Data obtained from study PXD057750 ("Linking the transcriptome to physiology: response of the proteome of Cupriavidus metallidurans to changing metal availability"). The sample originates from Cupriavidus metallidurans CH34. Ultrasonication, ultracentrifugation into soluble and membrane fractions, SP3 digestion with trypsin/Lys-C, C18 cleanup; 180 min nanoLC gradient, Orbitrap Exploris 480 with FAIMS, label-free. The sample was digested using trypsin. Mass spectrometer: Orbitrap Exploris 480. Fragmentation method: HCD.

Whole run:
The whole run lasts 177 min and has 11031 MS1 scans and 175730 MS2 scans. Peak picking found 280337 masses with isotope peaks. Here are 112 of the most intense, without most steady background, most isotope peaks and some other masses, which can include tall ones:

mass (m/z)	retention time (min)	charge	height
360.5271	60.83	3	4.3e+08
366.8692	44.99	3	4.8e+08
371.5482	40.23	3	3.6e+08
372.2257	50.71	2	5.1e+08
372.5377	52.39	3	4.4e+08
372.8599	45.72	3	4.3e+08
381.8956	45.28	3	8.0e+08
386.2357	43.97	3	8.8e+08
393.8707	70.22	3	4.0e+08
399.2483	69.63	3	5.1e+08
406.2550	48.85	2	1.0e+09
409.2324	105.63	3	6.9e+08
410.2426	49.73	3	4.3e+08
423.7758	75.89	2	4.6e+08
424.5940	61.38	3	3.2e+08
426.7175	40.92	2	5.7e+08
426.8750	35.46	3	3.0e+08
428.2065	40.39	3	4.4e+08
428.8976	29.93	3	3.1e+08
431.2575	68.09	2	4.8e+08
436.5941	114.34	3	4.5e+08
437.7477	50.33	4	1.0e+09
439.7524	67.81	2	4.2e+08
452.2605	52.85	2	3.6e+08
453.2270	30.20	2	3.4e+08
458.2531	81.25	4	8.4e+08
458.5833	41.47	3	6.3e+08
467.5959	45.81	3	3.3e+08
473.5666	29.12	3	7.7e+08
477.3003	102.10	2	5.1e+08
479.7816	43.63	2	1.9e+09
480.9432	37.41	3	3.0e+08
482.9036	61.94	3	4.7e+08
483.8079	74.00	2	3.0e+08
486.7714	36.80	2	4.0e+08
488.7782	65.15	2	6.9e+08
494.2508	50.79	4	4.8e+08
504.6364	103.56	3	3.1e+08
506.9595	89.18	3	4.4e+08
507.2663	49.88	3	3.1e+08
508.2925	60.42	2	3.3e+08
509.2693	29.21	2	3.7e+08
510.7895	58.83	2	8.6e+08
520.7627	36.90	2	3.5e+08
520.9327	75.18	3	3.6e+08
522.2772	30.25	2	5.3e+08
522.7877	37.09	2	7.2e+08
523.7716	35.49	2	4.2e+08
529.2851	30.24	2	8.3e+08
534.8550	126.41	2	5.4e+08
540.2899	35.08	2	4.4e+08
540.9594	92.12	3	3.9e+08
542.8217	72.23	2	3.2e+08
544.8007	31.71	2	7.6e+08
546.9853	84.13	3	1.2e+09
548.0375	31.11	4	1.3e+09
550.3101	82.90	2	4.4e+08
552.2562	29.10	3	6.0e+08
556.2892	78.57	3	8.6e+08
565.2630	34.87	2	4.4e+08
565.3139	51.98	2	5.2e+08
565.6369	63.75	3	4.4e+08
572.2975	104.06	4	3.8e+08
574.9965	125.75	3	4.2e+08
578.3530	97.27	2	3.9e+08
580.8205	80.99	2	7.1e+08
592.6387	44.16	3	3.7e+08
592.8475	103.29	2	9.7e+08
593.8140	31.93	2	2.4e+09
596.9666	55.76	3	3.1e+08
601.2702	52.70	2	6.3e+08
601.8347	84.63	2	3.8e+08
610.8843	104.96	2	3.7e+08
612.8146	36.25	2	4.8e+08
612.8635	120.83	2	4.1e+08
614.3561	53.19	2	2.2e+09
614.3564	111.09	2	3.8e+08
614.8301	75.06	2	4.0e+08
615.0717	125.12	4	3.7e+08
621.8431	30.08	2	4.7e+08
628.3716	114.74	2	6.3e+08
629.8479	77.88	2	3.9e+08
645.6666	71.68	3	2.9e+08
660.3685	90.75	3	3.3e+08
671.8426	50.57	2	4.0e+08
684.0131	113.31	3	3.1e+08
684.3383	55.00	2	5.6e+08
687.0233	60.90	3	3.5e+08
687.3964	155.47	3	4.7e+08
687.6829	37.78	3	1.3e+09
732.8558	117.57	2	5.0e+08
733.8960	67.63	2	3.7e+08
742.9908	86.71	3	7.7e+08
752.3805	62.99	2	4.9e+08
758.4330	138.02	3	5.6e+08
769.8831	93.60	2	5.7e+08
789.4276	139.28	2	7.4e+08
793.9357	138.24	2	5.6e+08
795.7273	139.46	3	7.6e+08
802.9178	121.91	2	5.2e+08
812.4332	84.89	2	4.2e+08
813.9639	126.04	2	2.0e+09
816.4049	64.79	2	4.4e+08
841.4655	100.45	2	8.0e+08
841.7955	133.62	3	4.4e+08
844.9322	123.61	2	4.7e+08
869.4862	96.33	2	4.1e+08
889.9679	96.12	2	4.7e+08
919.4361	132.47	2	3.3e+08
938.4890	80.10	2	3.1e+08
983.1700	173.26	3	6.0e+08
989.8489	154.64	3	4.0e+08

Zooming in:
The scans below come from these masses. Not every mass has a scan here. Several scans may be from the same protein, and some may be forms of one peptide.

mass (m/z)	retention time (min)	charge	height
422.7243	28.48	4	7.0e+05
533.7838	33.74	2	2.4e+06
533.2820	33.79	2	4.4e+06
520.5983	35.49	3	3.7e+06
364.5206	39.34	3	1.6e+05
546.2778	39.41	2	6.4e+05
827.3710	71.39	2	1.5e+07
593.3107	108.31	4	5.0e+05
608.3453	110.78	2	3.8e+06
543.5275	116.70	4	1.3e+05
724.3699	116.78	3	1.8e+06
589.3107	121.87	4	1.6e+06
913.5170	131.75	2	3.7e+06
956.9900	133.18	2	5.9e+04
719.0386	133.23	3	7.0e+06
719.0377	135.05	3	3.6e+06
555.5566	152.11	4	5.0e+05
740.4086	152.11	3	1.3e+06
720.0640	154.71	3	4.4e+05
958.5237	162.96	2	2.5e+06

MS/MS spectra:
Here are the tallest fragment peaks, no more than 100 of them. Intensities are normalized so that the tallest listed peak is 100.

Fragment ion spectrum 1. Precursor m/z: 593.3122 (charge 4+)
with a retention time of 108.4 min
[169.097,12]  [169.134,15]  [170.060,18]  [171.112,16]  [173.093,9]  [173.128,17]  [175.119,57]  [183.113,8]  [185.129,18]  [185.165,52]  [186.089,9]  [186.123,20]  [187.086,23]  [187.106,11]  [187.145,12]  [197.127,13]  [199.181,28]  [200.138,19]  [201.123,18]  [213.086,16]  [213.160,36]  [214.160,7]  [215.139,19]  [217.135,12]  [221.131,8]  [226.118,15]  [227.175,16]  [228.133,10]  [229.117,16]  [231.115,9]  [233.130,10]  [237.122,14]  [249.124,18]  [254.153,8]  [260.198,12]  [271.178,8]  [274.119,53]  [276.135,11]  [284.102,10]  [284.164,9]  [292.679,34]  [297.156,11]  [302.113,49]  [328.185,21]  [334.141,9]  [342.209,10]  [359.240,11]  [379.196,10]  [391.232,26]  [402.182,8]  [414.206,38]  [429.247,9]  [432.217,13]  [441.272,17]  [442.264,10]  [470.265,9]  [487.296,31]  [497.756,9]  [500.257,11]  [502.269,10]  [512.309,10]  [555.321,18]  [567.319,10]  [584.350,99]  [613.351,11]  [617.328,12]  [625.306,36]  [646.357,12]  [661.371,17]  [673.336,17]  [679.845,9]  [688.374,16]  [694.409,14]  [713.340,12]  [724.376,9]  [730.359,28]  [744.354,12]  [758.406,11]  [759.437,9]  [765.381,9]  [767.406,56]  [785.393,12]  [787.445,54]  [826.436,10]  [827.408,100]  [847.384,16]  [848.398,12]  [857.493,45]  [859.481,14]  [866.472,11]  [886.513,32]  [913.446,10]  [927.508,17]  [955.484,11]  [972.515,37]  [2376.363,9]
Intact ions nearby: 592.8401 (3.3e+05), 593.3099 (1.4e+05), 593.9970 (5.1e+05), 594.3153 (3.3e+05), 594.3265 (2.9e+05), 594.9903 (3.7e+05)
Peptide call: AKIEGFIVSEHM[Oxidation]ELWPQALR
P(correct): 0.99
Source protein: Oxidoreductase/alcolhol dehydrogenase (Rmet_1849, Q1LM98)
Labelled peaks: {"175.12": "y1", "183.11": "b2-NH3", "200.14": "b2", "271.18": "y2-NH3", "284.16": "y5-NH3^2", "292.68": "y5^2", "297.16": "internal PQA", "334.14": "internal EGF", "342.21": "y3-NH3", "359.24": "y3", "442.26": "b4", "470.27": "y4-NH3", "487.30": "y4", "567.32": "y5-NH3", "584.35": "y5", "646.36": "b6", "679.85": "b12^2", "713.34": "y11^2", "724.38": "y18^3", "744.35": "b13^2", "759.44": "b7", "866.47": "y7-NH3"}
Likely interfering peptide: LLDVLASIQPGGNAAANR, charge 3, m/z 593.99; its peaks: b2 227.18, b4 441.27, y5 502.27, y7 673.34, y8 730.36, y9 827.41

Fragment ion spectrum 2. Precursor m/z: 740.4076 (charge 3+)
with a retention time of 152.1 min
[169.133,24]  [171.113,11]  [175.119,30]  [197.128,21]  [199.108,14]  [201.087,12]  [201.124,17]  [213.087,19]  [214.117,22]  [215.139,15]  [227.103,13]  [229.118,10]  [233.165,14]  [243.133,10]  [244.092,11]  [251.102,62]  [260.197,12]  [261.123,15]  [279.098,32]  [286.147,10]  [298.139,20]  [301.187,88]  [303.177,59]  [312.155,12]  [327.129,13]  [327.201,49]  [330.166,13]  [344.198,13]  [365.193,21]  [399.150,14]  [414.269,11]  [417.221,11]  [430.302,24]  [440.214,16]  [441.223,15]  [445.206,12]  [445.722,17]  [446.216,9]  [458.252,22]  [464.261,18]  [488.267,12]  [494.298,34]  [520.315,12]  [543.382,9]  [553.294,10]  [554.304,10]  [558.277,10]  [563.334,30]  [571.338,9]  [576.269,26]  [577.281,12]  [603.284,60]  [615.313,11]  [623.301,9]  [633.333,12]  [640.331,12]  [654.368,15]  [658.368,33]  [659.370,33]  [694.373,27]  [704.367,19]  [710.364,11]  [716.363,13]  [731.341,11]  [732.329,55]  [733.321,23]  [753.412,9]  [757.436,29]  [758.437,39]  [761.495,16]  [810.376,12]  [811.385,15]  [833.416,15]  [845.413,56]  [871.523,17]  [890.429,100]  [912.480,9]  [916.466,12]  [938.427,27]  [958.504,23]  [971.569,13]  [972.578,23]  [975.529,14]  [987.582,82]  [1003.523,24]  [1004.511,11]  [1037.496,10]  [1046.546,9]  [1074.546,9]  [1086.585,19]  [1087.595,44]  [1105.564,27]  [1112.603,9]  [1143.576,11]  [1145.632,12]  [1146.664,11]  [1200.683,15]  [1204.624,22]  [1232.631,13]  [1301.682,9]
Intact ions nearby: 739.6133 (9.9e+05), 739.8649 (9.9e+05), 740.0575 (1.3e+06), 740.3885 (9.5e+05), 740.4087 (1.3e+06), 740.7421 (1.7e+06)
Peptide call: FRESIAEGLASAPEAFIGLLK
P(correct): 0.99
Source protein: Oxidoreductase/alcolhol dehydrogenase (Rmet_1849, Q1LM98)
Labelled peaks: {"260.20": "y2", "298.14": "internal APE", "312.16": "internal ESI-H2O", "330.17": "internal ESI", "430.30": "y4", "445.21": "internal PEAF", "445.72": "b8^2", "494.30": "y9^2", "543.38": "y5", "615.31": "b5-H2O", "633.33": "b5", "704.37": "b6", "758.44": "y15^2", "761.50": "y7", "833.42": "b7", "890.43": "b8", "958.50": "y19^2", "975.53": "a9", "987.58": "y9", "1003.52": "b9", "1074.55": "b10", "1143.58": "b11-H2O", "1204.62": "a12", "1232.63": "b12"}
Likely interfering peptide: NHLVVMPDADLDQAVDALVGAAYGSAGER, charge 4, m/z 739.36; its peaks: y1 175.12, b3 365.19, b4 464.26, y6 576.27, b6 694.37, y8 810.38, y10 938.43, y11 1037.50

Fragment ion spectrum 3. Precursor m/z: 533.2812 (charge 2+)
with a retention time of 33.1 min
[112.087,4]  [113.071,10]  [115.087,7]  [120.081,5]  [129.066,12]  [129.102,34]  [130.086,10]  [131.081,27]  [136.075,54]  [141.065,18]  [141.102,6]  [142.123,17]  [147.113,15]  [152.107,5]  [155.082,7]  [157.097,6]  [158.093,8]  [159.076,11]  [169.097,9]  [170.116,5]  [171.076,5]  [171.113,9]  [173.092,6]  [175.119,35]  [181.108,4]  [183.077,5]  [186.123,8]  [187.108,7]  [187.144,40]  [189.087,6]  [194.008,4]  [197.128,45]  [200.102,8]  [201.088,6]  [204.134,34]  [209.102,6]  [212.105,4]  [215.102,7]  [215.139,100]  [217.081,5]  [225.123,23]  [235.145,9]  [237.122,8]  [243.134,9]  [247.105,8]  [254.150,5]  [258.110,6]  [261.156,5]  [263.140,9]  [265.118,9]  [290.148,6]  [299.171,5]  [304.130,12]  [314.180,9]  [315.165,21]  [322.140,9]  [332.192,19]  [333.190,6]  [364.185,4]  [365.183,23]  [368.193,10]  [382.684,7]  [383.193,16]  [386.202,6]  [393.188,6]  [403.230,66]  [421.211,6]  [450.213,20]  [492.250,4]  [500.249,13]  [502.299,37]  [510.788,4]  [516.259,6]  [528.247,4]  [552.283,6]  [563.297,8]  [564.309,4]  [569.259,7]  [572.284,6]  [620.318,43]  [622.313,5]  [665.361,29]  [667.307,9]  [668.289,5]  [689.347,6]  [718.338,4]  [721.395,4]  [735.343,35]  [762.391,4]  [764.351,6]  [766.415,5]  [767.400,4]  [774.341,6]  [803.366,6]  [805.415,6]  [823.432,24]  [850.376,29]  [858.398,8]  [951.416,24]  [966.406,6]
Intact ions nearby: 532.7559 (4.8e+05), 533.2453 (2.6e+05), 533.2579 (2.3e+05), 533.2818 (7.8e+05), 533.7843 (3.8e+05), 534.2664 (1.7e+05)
Peptide call: ELGTYVAQGK
P(correct): 0.99
Source protein: Oxidoreductase/alcolhol dehydrogenase (Rmet_1849, Q1LM98)
Labelled peaks: {"129.10": "y1-H2O", "130.09": "y1-NH3", "136.08": "Imm-Y", "147.11": "y1", "186.12": "y2-H2O", "187.11": "y2-NH3", "204.13": "y2", "215.14": "a2", "225.12": "b2-H2O", "243.13": "b2", "299.17": "internal VAQ", "304.13": "internal GTY-H2O", "314.18": "y3-H2O", "315.17": "y3-NH3", "322.14": "internal GTY", "332.19": "y3", "364.19": "internal TYV", "383.19": "b4-H2O", "386.20": "y4-NH3", "403.23": "y4", "421.21": "internal GTYV", "502.30": "y5", "665.36": "y6", "766.42": "y7", "805.42": "y8-H2O", "823.43": "y8"}

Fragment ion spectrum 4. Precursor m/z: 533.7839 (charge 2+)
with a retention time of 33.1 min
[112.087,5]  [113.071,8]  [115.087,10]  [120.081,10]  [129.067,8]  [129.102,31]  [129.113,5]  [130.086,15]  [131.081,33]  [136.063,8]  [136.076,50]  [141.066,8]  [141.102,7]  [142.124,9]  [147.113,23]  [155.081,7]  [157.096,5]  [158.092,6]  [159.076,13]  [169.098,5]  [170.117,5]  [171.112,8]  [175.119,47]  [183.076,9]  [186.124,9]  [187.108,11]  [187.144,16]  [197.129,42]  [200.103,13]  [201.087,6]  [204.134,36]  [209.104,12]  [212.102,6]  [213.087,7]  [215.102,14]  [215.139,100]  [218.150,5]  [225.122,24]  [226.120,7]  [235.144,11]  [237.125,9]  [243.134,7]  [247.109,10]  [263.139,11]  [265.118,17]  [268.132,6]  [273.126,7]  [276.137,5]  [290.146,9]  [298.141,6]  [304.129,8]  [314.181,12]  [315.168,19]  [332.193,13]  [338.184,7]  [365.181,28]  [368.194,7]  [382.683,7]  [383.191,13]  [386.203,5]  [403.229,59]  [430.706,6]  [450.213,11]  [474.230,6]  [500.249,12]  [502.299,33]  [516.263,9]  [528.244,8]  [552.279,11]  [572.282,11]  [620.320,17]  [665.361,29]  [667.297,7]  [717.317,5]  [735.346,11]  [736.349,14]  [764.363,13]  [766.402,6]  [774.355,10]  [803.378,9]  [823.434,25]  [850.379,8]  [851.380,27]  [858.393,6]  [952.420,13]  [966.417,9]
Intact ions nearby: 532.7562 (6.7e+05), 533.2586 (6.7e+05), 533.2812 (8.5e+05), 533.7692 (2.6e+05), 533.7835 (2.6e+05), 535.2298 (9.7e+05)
Peptide call: ELGTYVAQGK as its M+1 isotope
P(correct): 0.99
Source protein: Oxidoreductase/alcolhol dehydrogenase (Rmet_1849, Q1LM98)
Labelled peaks: {"129.10": "y1-H2O", "130.09": "y1-NH3", "136.08": "Imm-Y", "147.11": "y1", "186.12": "y2-H2O", "187.11": "y2-NH3", "204.13": "y2", "215.14": "a2", "225.12": "b2-H2O", "243.13": "b2", "314.18": "y3-H2O", "315.17": "y3-NH3", "332.19": "y3", "383.19": "b4-H2O", "386.20": "y4-NH3", "403.23": "y4", "502.30": "y5", "665.36": "y6", "766.40": "y7", "823.43": "y8"}

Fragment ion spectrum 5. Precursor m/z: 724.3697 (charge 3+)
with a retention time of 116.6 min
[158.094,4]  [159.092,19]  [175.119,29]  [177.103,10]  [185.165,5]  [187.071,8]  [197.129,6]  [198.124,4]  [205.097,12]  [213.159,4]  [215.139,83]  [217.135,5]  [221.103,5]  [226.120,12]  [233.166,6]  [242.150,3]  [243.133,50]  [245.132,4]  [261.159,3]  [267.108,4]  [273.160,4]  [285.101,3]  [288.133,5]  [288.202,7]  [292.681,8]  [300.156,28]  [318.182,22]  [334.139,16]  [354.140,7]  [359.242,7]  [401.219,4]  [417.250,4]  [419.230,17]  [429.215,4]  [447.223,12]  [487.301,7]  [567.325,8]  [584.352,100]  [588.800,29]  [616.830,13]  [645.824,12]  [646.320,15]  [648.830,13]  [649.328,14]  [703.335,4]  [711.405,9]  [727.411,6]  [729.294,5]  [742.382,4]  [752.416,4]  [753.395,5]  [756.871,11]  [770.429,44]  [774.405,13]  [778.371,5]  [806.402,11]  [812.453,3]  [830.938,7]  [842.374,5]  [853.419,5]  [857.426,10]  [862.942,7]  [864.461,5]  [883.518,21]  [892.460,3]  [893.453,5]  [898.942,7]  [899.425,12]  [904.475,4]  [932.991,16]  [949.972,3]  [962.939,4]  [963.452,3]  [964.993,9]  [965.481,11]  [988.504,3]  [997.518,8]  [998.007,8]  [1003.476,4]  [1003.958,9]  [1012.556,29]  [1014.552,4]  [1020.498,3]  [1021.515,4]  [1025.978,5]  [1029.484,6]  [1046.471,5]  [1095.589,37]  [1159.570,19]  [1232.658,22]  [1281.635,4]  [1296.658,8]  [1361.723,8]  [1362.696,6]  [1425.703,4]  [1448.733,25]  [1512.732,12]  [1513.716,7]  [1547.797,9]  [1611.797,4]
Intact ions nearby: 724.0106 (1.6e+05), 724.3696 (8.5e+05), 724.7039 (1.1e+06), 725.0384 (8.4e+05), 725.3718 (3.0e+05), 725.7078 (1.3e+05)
Against scan 1, the neutral mass is about 199.13 Da lighter. Shared peaks include scan 1's y1, y3, y4, y5 and y5^2. Moved by the same mass: scan 1's b4 to 243.13 (b2 here), b6 to 447.22 (b4 here).
Peptide call: IEGFIVSEHM[Oxidation]ELWPQALR
P(correct): 0.99
Source protein: Oxidoreductase/alcolhol dehydrogenase (Rmet_1849, Q1LM98)
Labelled peaks: {"158.09": "y1-NH3", "159.09": "Imm-W", "175.12": "y1", "177.10": "internal GF-CO", "185.17": "internal IV-CO", "187.07": "internal EG", "198.12": "internal PQ-CO", "205.10": "internal GF", "213.16": "internal IV", "215.14": "a2", "226.12": "internal PQ", "233.17": "internal FI-CO", "243.13": "b2", "261.16": "internal FI", "267.11": "internal EH", "285.10": "internal HM[Oxidation]", "288.20": "y2", "292.68": "y5^2", "300.16": "b3", "318.18": "internal GFI", "334.14": "internal EGF", "354.14": "internal SEH", "359.24": "y3", "417.25": "internal GFIV", "419.23": "a4", "429.22": "b4-H2O", "447.22": "b4", "487.30": "y4", "567.33": "y5-NH3", "584.35": "y5", "616.83": "y10-CH4SO^2", "648.83": "y10^2", "649.33": "y10^2 M+1", "753.40": "y6-NH3", "756.87": "y12^2", "770.43": "y6", "774.41": "y13-CH4SO^2", "806.40": "y13^2", "857.43": "b8-H2O", "862.94": "y14^2", "883.52": "y7", "932.99": "y16-CH4SO^2", "964.99": "y16^2", "1012.56": "y8", "1020.50": "y17-H2O^2", "1095.59": "y9-CH4SO", "1232.66": "y10-CH4SO", "1296.66": "y10", "1425.70": "y11", "1448.73": "y12-CH4SO", "1512.73": "y12", "1547.80": "y13-CH4SO", "1611.80": "y13"}

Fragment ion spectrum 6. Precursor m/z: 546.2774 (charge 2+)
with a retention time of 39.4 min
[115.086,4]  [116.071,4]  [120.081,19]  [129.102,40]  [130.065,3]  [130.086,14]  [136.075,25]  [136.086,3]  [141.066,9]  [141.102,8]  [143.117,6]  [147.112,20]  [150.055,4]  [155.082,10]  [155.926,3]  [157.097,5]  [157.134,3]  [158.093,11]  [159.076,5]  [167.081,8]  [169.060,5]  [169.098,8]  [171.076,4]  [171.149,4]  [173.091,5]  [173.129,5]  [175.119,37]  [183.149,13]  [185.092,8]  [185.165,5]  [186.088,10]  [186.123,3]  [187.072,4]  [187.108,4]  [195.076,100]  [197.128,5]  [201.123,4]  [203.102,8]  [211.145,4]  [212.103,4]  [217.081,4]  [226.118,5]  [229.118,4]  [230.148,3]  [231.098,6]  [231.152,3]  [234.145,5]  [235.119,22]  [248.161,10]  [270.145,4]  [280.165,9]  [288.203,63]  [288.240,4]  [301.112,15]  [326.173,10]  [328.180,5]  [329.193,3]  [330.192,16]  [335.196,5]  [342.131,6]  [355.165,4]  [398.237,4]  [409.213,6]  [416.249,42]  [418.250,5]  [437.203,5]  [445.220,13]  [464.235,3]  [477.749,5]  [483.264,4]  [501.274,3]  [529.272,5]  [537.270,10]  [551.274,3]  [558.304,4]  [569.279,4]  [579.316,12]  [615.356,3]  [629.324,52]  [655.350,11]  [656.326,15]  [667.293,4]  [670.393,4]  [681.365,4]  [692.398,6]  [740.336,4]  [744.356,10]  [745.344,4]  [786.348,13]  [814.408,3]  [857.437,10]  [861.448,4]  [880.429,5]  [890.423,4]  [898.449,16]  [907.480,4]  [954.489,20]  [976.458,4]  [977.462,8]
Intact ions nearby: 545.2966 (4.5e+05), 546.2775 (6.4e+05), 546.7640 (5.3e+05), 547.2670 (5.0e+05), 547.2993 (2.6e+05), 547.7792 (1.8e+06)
Peptide call: HPLDPEDLR
P(correct): 0.99
Source protein: Recombination-associated protein RdgC (rdgC, Q1LIS0)
Labelled peaks: {"158.09": "y1-NH3", "175.12": "y1", "235.12": "b2", "288.20": "y2", "326.17": "internal PLD", "330.19": "b3-H2O", "342.13": "internal DPE", "445.22": "b4-H2O", "477.75": "y8^2", "537.27": "prec-H2O^2", "629.32": "y5", "667.29": "internal PLDPED", "744.36": "y6", "786.35": "b7-H2O", "857.44": "y7", "954.49": "y8"}
Likely interfering peptide: ANDVLYPATK, charge 2, m/z 546.29; its peaks: y1 147.11, b2 186.09, y2 248.16, b3 301.11, y4 416.25, y5 579.32, y6 692.40

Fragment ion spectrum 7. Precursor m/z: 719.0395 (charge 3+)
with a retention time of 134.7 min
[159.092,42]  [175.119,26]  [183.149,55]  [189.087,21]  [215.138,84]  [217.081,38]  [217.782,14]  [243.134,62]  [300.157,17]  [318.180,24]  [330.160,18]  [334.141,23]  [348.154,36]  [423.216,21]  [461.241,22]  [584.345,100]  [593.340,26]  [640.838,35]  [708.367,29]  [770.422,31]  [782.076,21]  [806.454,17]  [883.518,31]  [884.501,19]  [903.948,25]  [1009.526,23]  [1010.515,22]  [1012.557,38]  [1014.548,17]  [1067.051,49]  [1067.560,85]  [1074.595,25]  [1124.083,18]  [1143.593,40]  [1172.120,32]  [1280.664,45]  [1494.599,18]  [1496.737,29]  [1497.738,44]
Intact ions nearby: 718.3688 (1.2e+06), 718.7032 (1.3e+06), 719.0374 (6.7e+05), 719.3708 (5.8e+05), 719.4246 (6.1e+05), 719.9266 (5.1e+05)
Compared with scan 5, the neutral mass is about 15.99 Da lighter. Recurring here: scan 5's b2, b3, y1, y5, y6, y7 and y8. Shifted by that mass, divided by the ion's charge: scan 5's y10 to 1280.66, y10^2 to 640.84, y12 to 1496.74.
Peptide call: IEGFIVSEHMELWPQALR
P(correct): 0.99
Source protein: Oxidoreductase/alcolhol dehydrogenase (Rmet_1849, Q1LM98)
Labelled peaks: {"159.09": "Imm-W", "175.12": "y1", "189.09": "internal SE-CO", "215.14": "a2", "217.08": "internal SE", "243.13": "b2", "300.16": "b3", "318.18": "internal GFI", "334.14": "internal EGF", "584.35": "y5", "640.84": "y10^2", "770.42": "y6", "883.52": "y7", "1012.56": "y8", "1143.59": "y9", "1280.66": "y10", "1496.74": "y12", "1497.74": "y12 M+1"}

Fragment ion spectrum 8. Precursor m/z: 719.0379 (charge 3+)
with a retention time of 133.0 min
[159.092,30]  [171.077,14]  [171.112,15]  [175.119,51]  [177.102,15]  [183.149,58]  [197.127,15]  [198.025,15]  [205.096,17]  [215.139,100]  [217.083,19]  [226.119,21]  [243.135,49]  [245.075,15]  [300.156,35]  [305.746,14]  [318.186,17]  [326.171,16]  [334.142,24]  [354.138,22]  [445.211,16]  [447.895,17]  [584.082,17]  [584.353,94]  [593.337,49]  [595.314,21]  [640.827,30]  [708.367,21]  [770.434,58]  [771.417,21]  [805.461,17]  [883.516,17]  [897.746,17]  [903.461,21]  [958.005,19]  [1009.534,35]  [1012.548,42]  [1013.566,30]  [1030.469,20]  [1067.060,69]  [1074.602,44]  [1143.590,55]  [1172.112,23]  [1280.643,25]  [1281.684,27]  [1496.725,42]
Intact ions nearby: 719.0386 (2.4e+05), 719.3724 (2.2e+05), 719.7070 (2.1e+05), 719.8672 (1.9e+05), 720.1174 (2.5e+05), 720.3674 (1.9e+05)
The same precursor as scan 7, but 2 min earlier. Recurring here: scan 7's y5, y6, y7, y8, y9, y10, y10^2 and y12.
Peptide call: IEGFIVSEHMELWPQALR
P(correct): 0.99
Source protein: Oxidoreductase/alcolhol dehydrogenase (Rmet_1849, Q1LM98)
Labelled peaks: {"159.09": "Imm-W", "175.12": "y1", "177.10": "internal GF-CO", "205.10": "internal GF", "215.14": "a2", "217.08": "internal SE", "226.12": "internal PQ", "243.14": "b2", "300.16": "b3", "334.14": "internal EGF", "354.14": "internal SEH", "584.35": "y5", "640.83": "y10^2", "770.43": "y6", "883.52": "y7", "1012.55": "y8", "1143.59": "y9", "1280.64": "y10", "1496.73": "y12"}

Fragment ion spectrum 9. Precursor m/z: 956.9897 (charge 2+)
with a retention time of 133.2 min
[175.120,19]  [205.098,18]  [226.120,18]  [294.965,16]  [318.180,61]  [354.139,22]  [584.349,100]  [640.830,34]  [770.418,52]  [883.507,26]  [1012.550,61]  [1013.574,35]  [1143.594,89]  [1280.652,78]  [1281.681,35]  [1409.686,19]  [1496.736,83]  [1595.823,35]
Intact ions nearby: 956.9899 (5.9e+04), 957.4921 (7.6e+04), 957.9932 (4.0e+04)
Relative to scan 8, this peptide measures about 242.13 Da lighter. Shared peaks include scan 8's y5, y6, y7, y8, y9, y10, y10^2 and y12.
Peptide call: GFIVSEHMELWPQALR
P(correct): 0.99
Source protein: Oxidoreductase/alcolhol dehydrogenase (Rmet_1849, Q1LM98)
Labelled peaks: {"175.12": "y1", "205.10": "b2", "318.18": "b3", "354.14": "internal SEH", "584.35": "y5", "640.83": "y10^2", "770.42": "y6", "883.51": "y7", "1012.55": "y8", "1143.59": "y9", "1280.65": "y10", "1409.69": "y11", "1496.74": "y12", "1595.82": "y13"}

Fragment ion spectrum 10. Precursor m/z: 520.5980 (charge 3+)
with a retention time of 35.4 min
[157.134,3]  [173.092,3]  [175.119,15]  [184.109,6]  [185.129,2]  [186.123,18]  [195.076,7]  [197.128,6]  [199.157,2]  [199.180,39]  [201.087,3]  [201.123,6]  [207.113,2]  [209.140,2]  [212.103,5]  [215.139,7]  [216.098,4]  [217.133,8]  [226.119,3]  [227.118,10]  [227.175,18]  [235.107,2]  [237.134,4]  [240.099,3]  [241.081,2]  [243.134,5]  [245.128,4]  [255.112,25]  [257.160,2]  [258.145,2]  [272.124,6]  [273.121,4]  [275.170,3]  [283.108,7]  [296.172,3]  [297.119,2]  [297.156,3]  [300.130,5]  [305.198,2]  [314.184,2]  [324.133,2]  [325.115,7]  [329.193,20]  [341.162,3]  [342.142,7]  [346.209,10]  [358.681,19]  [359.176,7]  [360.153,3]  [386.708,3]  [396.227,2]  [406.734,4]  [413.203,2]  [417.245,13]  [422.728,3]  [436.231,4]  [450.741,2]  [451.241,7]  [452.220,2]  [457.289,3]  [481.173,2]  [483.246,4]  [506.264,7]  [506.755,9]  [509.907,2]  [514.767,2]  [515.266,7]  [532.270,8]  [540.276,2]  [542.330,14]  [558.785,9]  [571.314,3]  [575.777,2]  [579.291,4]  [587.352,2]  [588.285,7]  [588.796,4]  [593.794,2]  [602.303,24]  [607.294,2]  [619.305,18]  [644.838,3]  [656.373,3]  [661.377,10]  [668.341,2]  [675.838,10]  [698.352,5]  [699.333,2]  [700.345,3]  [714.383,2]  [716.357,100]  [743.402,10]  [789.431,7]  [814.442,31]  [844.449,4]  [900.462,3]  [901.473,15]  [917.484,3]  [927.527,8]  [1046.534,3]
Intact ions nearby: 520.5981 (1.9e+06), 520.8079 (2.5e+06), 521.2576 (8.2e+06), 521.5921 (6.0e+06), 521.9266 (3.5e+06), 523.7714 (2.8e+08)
Peptide call: AAELEEQQGFKPGR
P(correct): 0.90
Source protein: Recombination-associated protein RdgC (rdgC, Q1LIS0)
Labelled peaks: {"175.12": "y1", "272.12": "b3", "329.19": "y3", "386.71": "y7-NH3^2", "450.74": "y8-NH3^2", "457.29": "y4", "514.77": "y9-H2O^2", "515.27": "y9-NH3^2", "579.29": "y10-H2O^2", "588.29": "y10^2", "607.29": "b11-H2O^2", "644.84": "y11^2", "661.38": "y6", "700.35": "y12-H2O^2", "789.43": "y7", "900.46": "y8-NH3", "917.48": "y8", "1046.53": "y9"}
Likely interfering peptide: NPFSSQGKPSDIER, charge 3, m/z 521.26; its peaks: b2 212.10, y3 417.25, y4 532.27, y5 619.31, y6 716.36, y7 844.45, y8 901.47

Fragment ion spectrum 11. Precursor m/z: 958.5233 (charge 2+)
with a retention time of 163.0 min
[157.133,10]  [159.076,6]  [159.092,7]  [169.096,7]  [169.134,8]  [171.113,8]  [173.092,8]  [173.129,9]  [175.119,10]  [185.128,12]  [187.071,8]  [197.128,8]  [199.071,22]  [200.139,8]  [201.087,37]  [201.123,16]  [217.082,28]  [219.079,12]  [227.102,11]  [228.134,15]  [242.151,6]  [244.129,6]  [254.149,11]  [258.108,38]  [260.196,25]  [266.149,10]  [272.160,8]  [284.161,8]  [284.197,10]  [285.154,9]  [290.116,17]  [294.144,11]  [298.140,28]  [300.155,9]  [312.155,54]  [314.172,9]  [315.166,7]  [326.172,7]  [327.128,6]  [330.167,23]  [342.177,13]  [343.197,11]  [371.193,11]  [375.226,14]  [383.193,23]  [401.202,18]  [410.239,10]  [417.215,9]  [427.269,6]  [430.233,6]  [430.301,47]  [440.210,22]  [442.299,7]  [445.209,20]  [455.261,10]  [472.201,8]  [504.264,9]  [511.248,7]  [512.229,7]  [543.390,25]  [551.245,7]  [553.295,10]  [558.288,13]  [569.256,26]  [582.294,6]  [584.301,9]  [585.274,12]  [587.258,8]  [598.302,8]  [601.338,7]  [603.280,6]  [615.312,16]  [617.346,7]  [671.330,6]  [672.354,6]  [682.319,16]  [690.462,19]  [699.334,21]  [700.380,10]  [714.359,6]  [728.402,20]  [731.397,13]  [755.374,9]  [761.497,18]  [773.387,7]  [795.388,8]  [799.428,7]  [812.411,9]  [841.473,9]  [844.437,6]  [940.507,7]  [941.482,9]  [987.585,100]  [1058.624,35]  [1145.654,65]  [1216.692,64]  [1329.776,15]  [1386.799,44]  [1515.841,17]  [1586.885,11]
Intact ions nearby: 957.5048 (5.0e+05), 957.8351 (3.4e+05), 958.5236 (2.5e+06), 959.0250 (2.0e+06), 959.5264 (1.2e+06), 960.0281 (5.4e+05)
Relative to scan 2, the neutral mass is about 303.17 Da lighter. Shared peaks include that scan's y2, y4, y5, y7 and y9. Shifted by that mass: that scan's b5 to 330.17 (b3 here), b6 to 401.20 (b4 here).
Peptide call: ESIAEGLASAPEAFIGLLK
P(correct): 0.99
Source protein: Oxidoreductase/alcolhol dehydrogenase (Rmet_1849, Q1LM98)
Labelled peaks: {"157.13": "internal IA-CO", "159.08": "internal AS", "169.10": "internal AP", "171.11": "internal GL", "173.09": "internal AE-CO", "173.13": "internal SI-CO", "185.13": "internal IA", "187.07": "internal EG", "199.07": "b2-H2O", "201.09": "internal AE", "201.12": "internal SI", "217.08": "b2", "227.10": "internal PE", "242.15": "internal GLA", "254.15": "internal SIA-H2O", "258.11": "internal AEG", "260.20": "y2", "272.16": "internal SIA", "284.20": "internal IGL", "298.14": "internal APE", "300.16": "internal EGL", "312.16": "b3-H2O", "314.17": "internal IAE", "330.17": "b3", "343.20": "internal LASA", "371.19": "internal IAEG", "383.19": "b4-H2O", "401.20": "b4", "430.30": "y4", "445.21": "internal PEAF", "543.39": "y5", "558.29": "internal PEAFI", "569.26": "b6-H2O", "615.31": "internal PEAFIG", "761.50": "y7", "841.47": "y17-H2O^2", "987.59": "y9", "1058.62": "y10", "1145.65": "y11", "1216.69": "y12", "1329.78": "y13", "1386.80": "y14", "1515.84": "y15", "1586.89": "y16"}

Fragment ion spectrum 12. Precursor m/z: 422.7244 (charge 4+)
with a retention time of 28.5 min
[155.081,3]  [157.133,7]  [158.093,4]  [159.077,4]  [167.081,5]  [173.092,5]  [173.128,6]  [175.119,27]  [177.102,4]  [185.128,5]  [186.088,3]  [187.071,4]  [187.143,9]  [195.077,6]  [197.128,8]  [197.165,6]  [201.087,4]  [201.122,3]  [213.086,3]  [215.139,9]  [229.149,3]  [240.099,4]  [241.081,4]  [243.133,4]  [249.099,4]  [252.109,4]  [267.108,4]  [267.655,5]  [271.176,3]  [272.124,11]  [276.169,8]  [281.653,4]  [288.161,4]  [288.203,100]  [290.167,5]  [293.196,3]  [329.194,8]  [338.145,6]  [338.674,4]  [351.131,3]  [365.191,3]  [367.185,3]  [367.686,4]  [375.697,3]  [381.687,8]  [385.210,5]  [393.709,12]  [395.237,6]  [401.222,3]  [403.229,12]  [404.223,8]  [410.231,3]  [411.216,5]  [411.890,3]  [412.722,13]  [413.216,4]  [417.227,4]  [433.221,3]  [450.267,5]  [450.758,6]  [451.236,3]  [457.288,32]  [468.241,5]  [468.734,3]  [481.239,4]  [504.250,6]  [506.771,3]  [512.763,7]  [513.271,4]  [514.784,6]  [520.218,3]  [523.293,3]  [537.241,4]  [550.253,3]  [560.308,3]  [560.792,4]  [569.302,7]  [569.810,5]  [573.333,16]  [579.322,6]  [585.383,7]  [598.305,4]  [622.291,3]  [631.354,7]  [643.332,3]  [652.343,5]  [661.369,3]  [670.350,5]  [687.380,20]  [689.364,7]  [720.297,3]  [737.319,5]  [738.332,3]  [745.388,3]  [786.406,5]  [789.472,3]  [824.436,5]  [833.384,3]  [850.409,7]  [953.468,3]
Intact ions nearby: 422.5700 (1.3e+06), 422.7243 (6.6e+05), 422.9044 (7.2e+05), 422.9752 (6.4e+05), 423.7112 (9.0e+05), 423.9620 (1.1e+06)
Compared with scan 10, this peptide measures about 128.10 Da heavier. Shared peaks include that scan's b3. Shifted by that mass, divided by the ion's charge: that scan's y3 to 457.29 (y4 here), y4 to 585.38 (y5 here), y6 to 789.47 (y7 here), y10^2 to 652.34 (y11^2 here).
Peptide call: AAELEEQQGFKPGRK
P(correct): 0.90
Source protein: Recombination-associated protein RdgC (rdgC, Q1LIS0)
Labelled peaks: {"229.15": "y4^2", "272.12": "b3", "293.20": "y5^2", "385.21": "b4", "395.24": "y7^2", "450.76": "y8-NH3^2", "457.29": "y4", "514.78": "y9-NH3^2", "523.29": "y9^2", "585.38": "y5", "643.33": "y11-H2O^2", "652.34": "y11^2", "789.47": "y7"}
Likely interfering peptide: KLAEHNGIDIR, charge 3, m/z 422.57; its peaks: y1 175.12, y2 288.20, y3 403.23, y5 573.33, b5 579.32, y6 687.38, y7 824.44

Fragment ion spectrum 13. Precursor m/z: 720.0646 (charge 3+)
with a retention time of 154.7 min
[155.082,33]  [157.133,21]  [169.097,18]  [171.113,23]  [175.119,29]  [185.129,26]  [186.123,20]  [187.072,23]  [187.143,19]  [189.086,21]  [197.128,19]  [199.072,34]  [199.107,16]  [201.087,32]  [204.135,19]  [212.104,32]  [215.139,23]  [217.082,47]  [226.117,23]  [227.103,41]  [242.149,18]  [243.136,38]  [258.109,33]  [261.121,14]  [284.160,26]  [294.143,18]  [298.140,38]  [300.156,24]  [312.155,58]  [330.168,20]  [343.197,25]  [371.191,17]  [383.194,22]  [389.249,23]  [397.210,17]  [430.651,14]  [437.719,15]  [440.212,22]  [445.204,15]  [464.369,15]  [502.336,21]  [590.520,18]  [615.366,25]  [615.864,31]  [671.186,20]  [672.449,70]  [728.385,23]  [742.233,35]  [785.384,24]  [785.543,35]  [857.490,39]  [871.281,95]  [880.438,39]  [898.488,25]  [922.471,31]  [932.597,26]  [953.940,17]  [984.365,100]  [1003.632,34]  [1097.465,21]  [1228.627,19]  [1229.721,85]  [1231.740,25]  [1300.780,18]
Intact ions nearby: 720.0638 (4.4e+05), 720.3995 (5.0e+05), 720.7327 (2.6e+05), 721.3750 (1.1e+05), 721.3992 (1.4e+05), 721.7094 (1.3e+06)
Relative to scan 11, the neutral mass is about 242.14 Da heavier. Recurring here: scan 11's b2 and b3. Moved by the same mass: that scan's y2 to 502.34 (y4 here), y4 to 672.45 (y6 here), y7 to 1003.63 (y9 here), y9 to 1229.72 (y11 here), y10 to 1300.78 (y12 here).
Peptide call: ESIAEGLASAPEAFIGLLK[Carbamidomethyl]GK
P(correct): 0.65
Not ruled out: ESIAEGLASAPEAFIGLLKGK[Carbamidomethyl] (0.05)
Same sequence; the site is what is uncertain.
Source protein: Oxidoreductase/alcolhol dehydrogenase (Rmet_1849, Q1LM98), if the peptide is right
Labelled peaks (best match): {"186.12": "y2-H2O", "189.09": "a2", "199.07": "b2-H2O", "204.14": "y2", "217.08": "b2", "242.15": "internal GLA", "258.11": "internal AEG", "298.14": "internal APE", "300.16": "internal EGL", "312.16": "b3-H2O", "330.17": "b3", "343.20": "internal LASA", "371.19": "internal IAEG", "383.19": "b4-H2O", "389.25": "y3", "502.34": "y4", "615.37": "y11^2", "615.86": "y11^2 M+1", "672.45": "y6", "932.60": "y8", "1003.63": "y9", "1229.72": "y11", "1300.78": "y12"}

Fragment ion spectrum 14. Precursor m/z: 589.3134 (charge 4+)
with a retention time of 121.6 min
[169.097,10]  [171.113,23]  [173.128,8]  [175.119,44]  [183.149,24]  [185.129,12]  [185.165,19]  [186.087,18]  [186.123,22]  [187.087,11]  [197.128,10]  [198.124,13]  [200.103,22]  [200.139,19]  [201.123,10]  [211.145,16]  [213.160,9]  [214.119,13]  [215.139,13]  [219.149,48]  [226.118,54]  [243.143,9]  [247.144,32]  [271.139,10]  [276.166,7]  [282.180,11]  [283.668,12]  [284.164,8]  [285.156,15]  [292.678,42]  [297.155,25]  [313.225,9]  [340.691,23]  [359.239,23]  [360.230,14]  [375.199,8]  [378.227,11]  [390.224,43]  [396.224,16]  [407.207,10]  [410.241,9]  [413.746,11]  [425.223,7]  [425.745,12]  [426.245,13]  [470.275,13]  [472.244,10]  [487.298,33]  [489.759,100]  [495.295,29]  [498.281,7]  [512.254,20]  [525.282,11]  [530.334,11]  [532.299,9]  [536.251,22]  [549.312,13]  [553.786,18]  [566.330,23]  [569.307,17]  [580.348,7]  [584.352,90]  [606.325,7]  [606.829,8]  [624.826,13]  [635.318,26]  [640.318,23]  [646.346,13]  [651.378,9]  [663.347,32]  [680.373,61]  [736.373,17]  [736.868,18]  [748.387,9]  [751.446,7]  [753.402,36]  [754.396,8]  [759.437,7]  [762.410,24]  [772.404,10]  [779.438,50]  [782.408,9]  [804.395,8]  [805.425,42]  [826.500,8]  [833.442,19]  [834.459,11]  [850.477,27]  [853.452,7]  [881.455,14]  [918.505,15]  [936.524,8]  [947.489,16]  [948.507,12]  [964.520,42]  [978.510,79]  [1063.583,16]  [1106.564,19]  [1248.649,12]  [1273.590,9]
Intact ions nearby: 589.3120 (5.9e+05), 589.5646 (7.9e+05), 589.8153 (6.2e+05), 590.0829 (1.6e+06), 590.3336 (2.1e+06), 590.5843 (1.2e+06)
Against scan 1, this peptide measures about 16.00 Da lighter. The peaks in common include that scan's b2, b7, y1, y3, y4, y5 and y5^2. Moved by the same mass, divided by the ion's charge: that scan's b13^2 to 736.37.
Peptide call: AKIEGFIVSEHMELWPQALR
P(correct): 0.99
Source protein: Oxidoreductase/alcolhol dehydrogenase (Rmet_1849, Q1LM98)
Labelled peaks: {"175.12": "y1", "200.14": "b2", "284.16": "y5-NH3^2", "292.68": "y5^2", "313.23": "b3", "359.24": "y3", "470.28": "y4-NH3", "487.30": "y4", "584.35": "y5", "606.33": "b11^2", "606.83": "b11^2 M+1", "736.37": "b13^2", "736.87": "b13^2 M+1", "753.40": "y6-NH3", "759.44": "b7"}

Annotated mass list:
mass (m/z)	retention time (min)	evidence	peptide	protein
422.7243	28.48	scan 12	AAELEEQQGFKPGRK	rdgC
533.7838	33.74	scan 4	ELGTYVAQGK as its M+1 isotope	Oxidoreductase/alcolhol dehydrogenase (Q1LM98)
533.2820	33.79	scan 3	ELGTYVAQGK	Oxidoreductase/alcolhol dehydrogenase (Q1LM98)
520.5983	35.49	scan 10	AAELEEQQGFKPGR	rdgC
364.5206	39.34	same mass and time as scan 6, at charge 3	HPLDPEDLR	rdgC
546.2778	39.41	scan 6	HPLDPEDLR	rdgC
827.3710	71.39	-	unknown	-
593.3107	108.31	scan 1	AKIEGFIVSEHM[Oxidation]ELWPQALR	Oxidoreductase/alcolhol dehydrogenase (Q1LM98)
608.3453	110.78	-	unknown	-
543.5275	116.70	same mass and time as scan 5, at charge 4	IEGFIVSEHM[Oxidation]ELWPQALR	Oxidoreductase/alcolhol dehydrogenase (Q1LM98)
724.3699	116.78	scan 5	IEGFIVSEHM[Oxidation]ELWPQALR	Oxidoreductase/alcolhol dehydrogenase (Q1LM98)
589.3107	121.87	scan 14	AKIEGFIVSEHMELWPQALR	Oxidoreductase/alcolhol dehydrogenase (Q1LM98)
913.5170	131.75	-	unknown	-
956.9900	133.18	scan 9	GFIVSEHMELWPQALR	Oxidoreductase/alcolhol dehydrogenase (Q1LM98)
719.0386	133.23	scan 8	IEGFIVSEHMELWPQALR	Oxidoreductase/alcolhol dehydrogenase (Q1LM98)
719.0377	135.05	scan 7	IEGFIVSEHMELWPQALR	Oxidoreductase/alcolhol dehydrogenase (Q1LM98)
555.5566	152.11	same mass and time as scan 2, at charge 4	FRESIAEGLASAPEAFIGLLK	Oxidoreductase/alcolhol dehydrogenase (Q1LM98)
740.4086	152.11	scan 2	FRESIAEGLASAPEAFIGLLK	Oxidoreductase/alcolhol dehydrogenase (Q1LM98)
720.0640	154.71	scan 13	ESIAEGLASAPEAFIGLLK[Carbamidomethyl]GK (uncertain)	Oxidoreductase/alcolhol dehydrogenase (Q1LM98), if the peptide is right
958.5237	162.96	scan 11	ESIAEGLASAPEAFIGLLK	Oxidoreductase/alcolhol dehydrogenase (Q1LM98)

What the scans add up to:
- Scans 1, 2, 3, 4, 5, 7, 8, 9, 11 and 14: 6 peptides of Oxidoreductase/alcolhol dehydrogenase (Rmet_1849, Q1LM98). These scans cover residues 273-302 and 305-325 of its 337 residues. Scan 13 may belong here too.
- Scans 6, 10 and 12: 3 peptides of Recombination-associated protein RdgC (rdgC, Q1LIS0). These scans cover residues 85-99 and 209-217 of its 312 residues.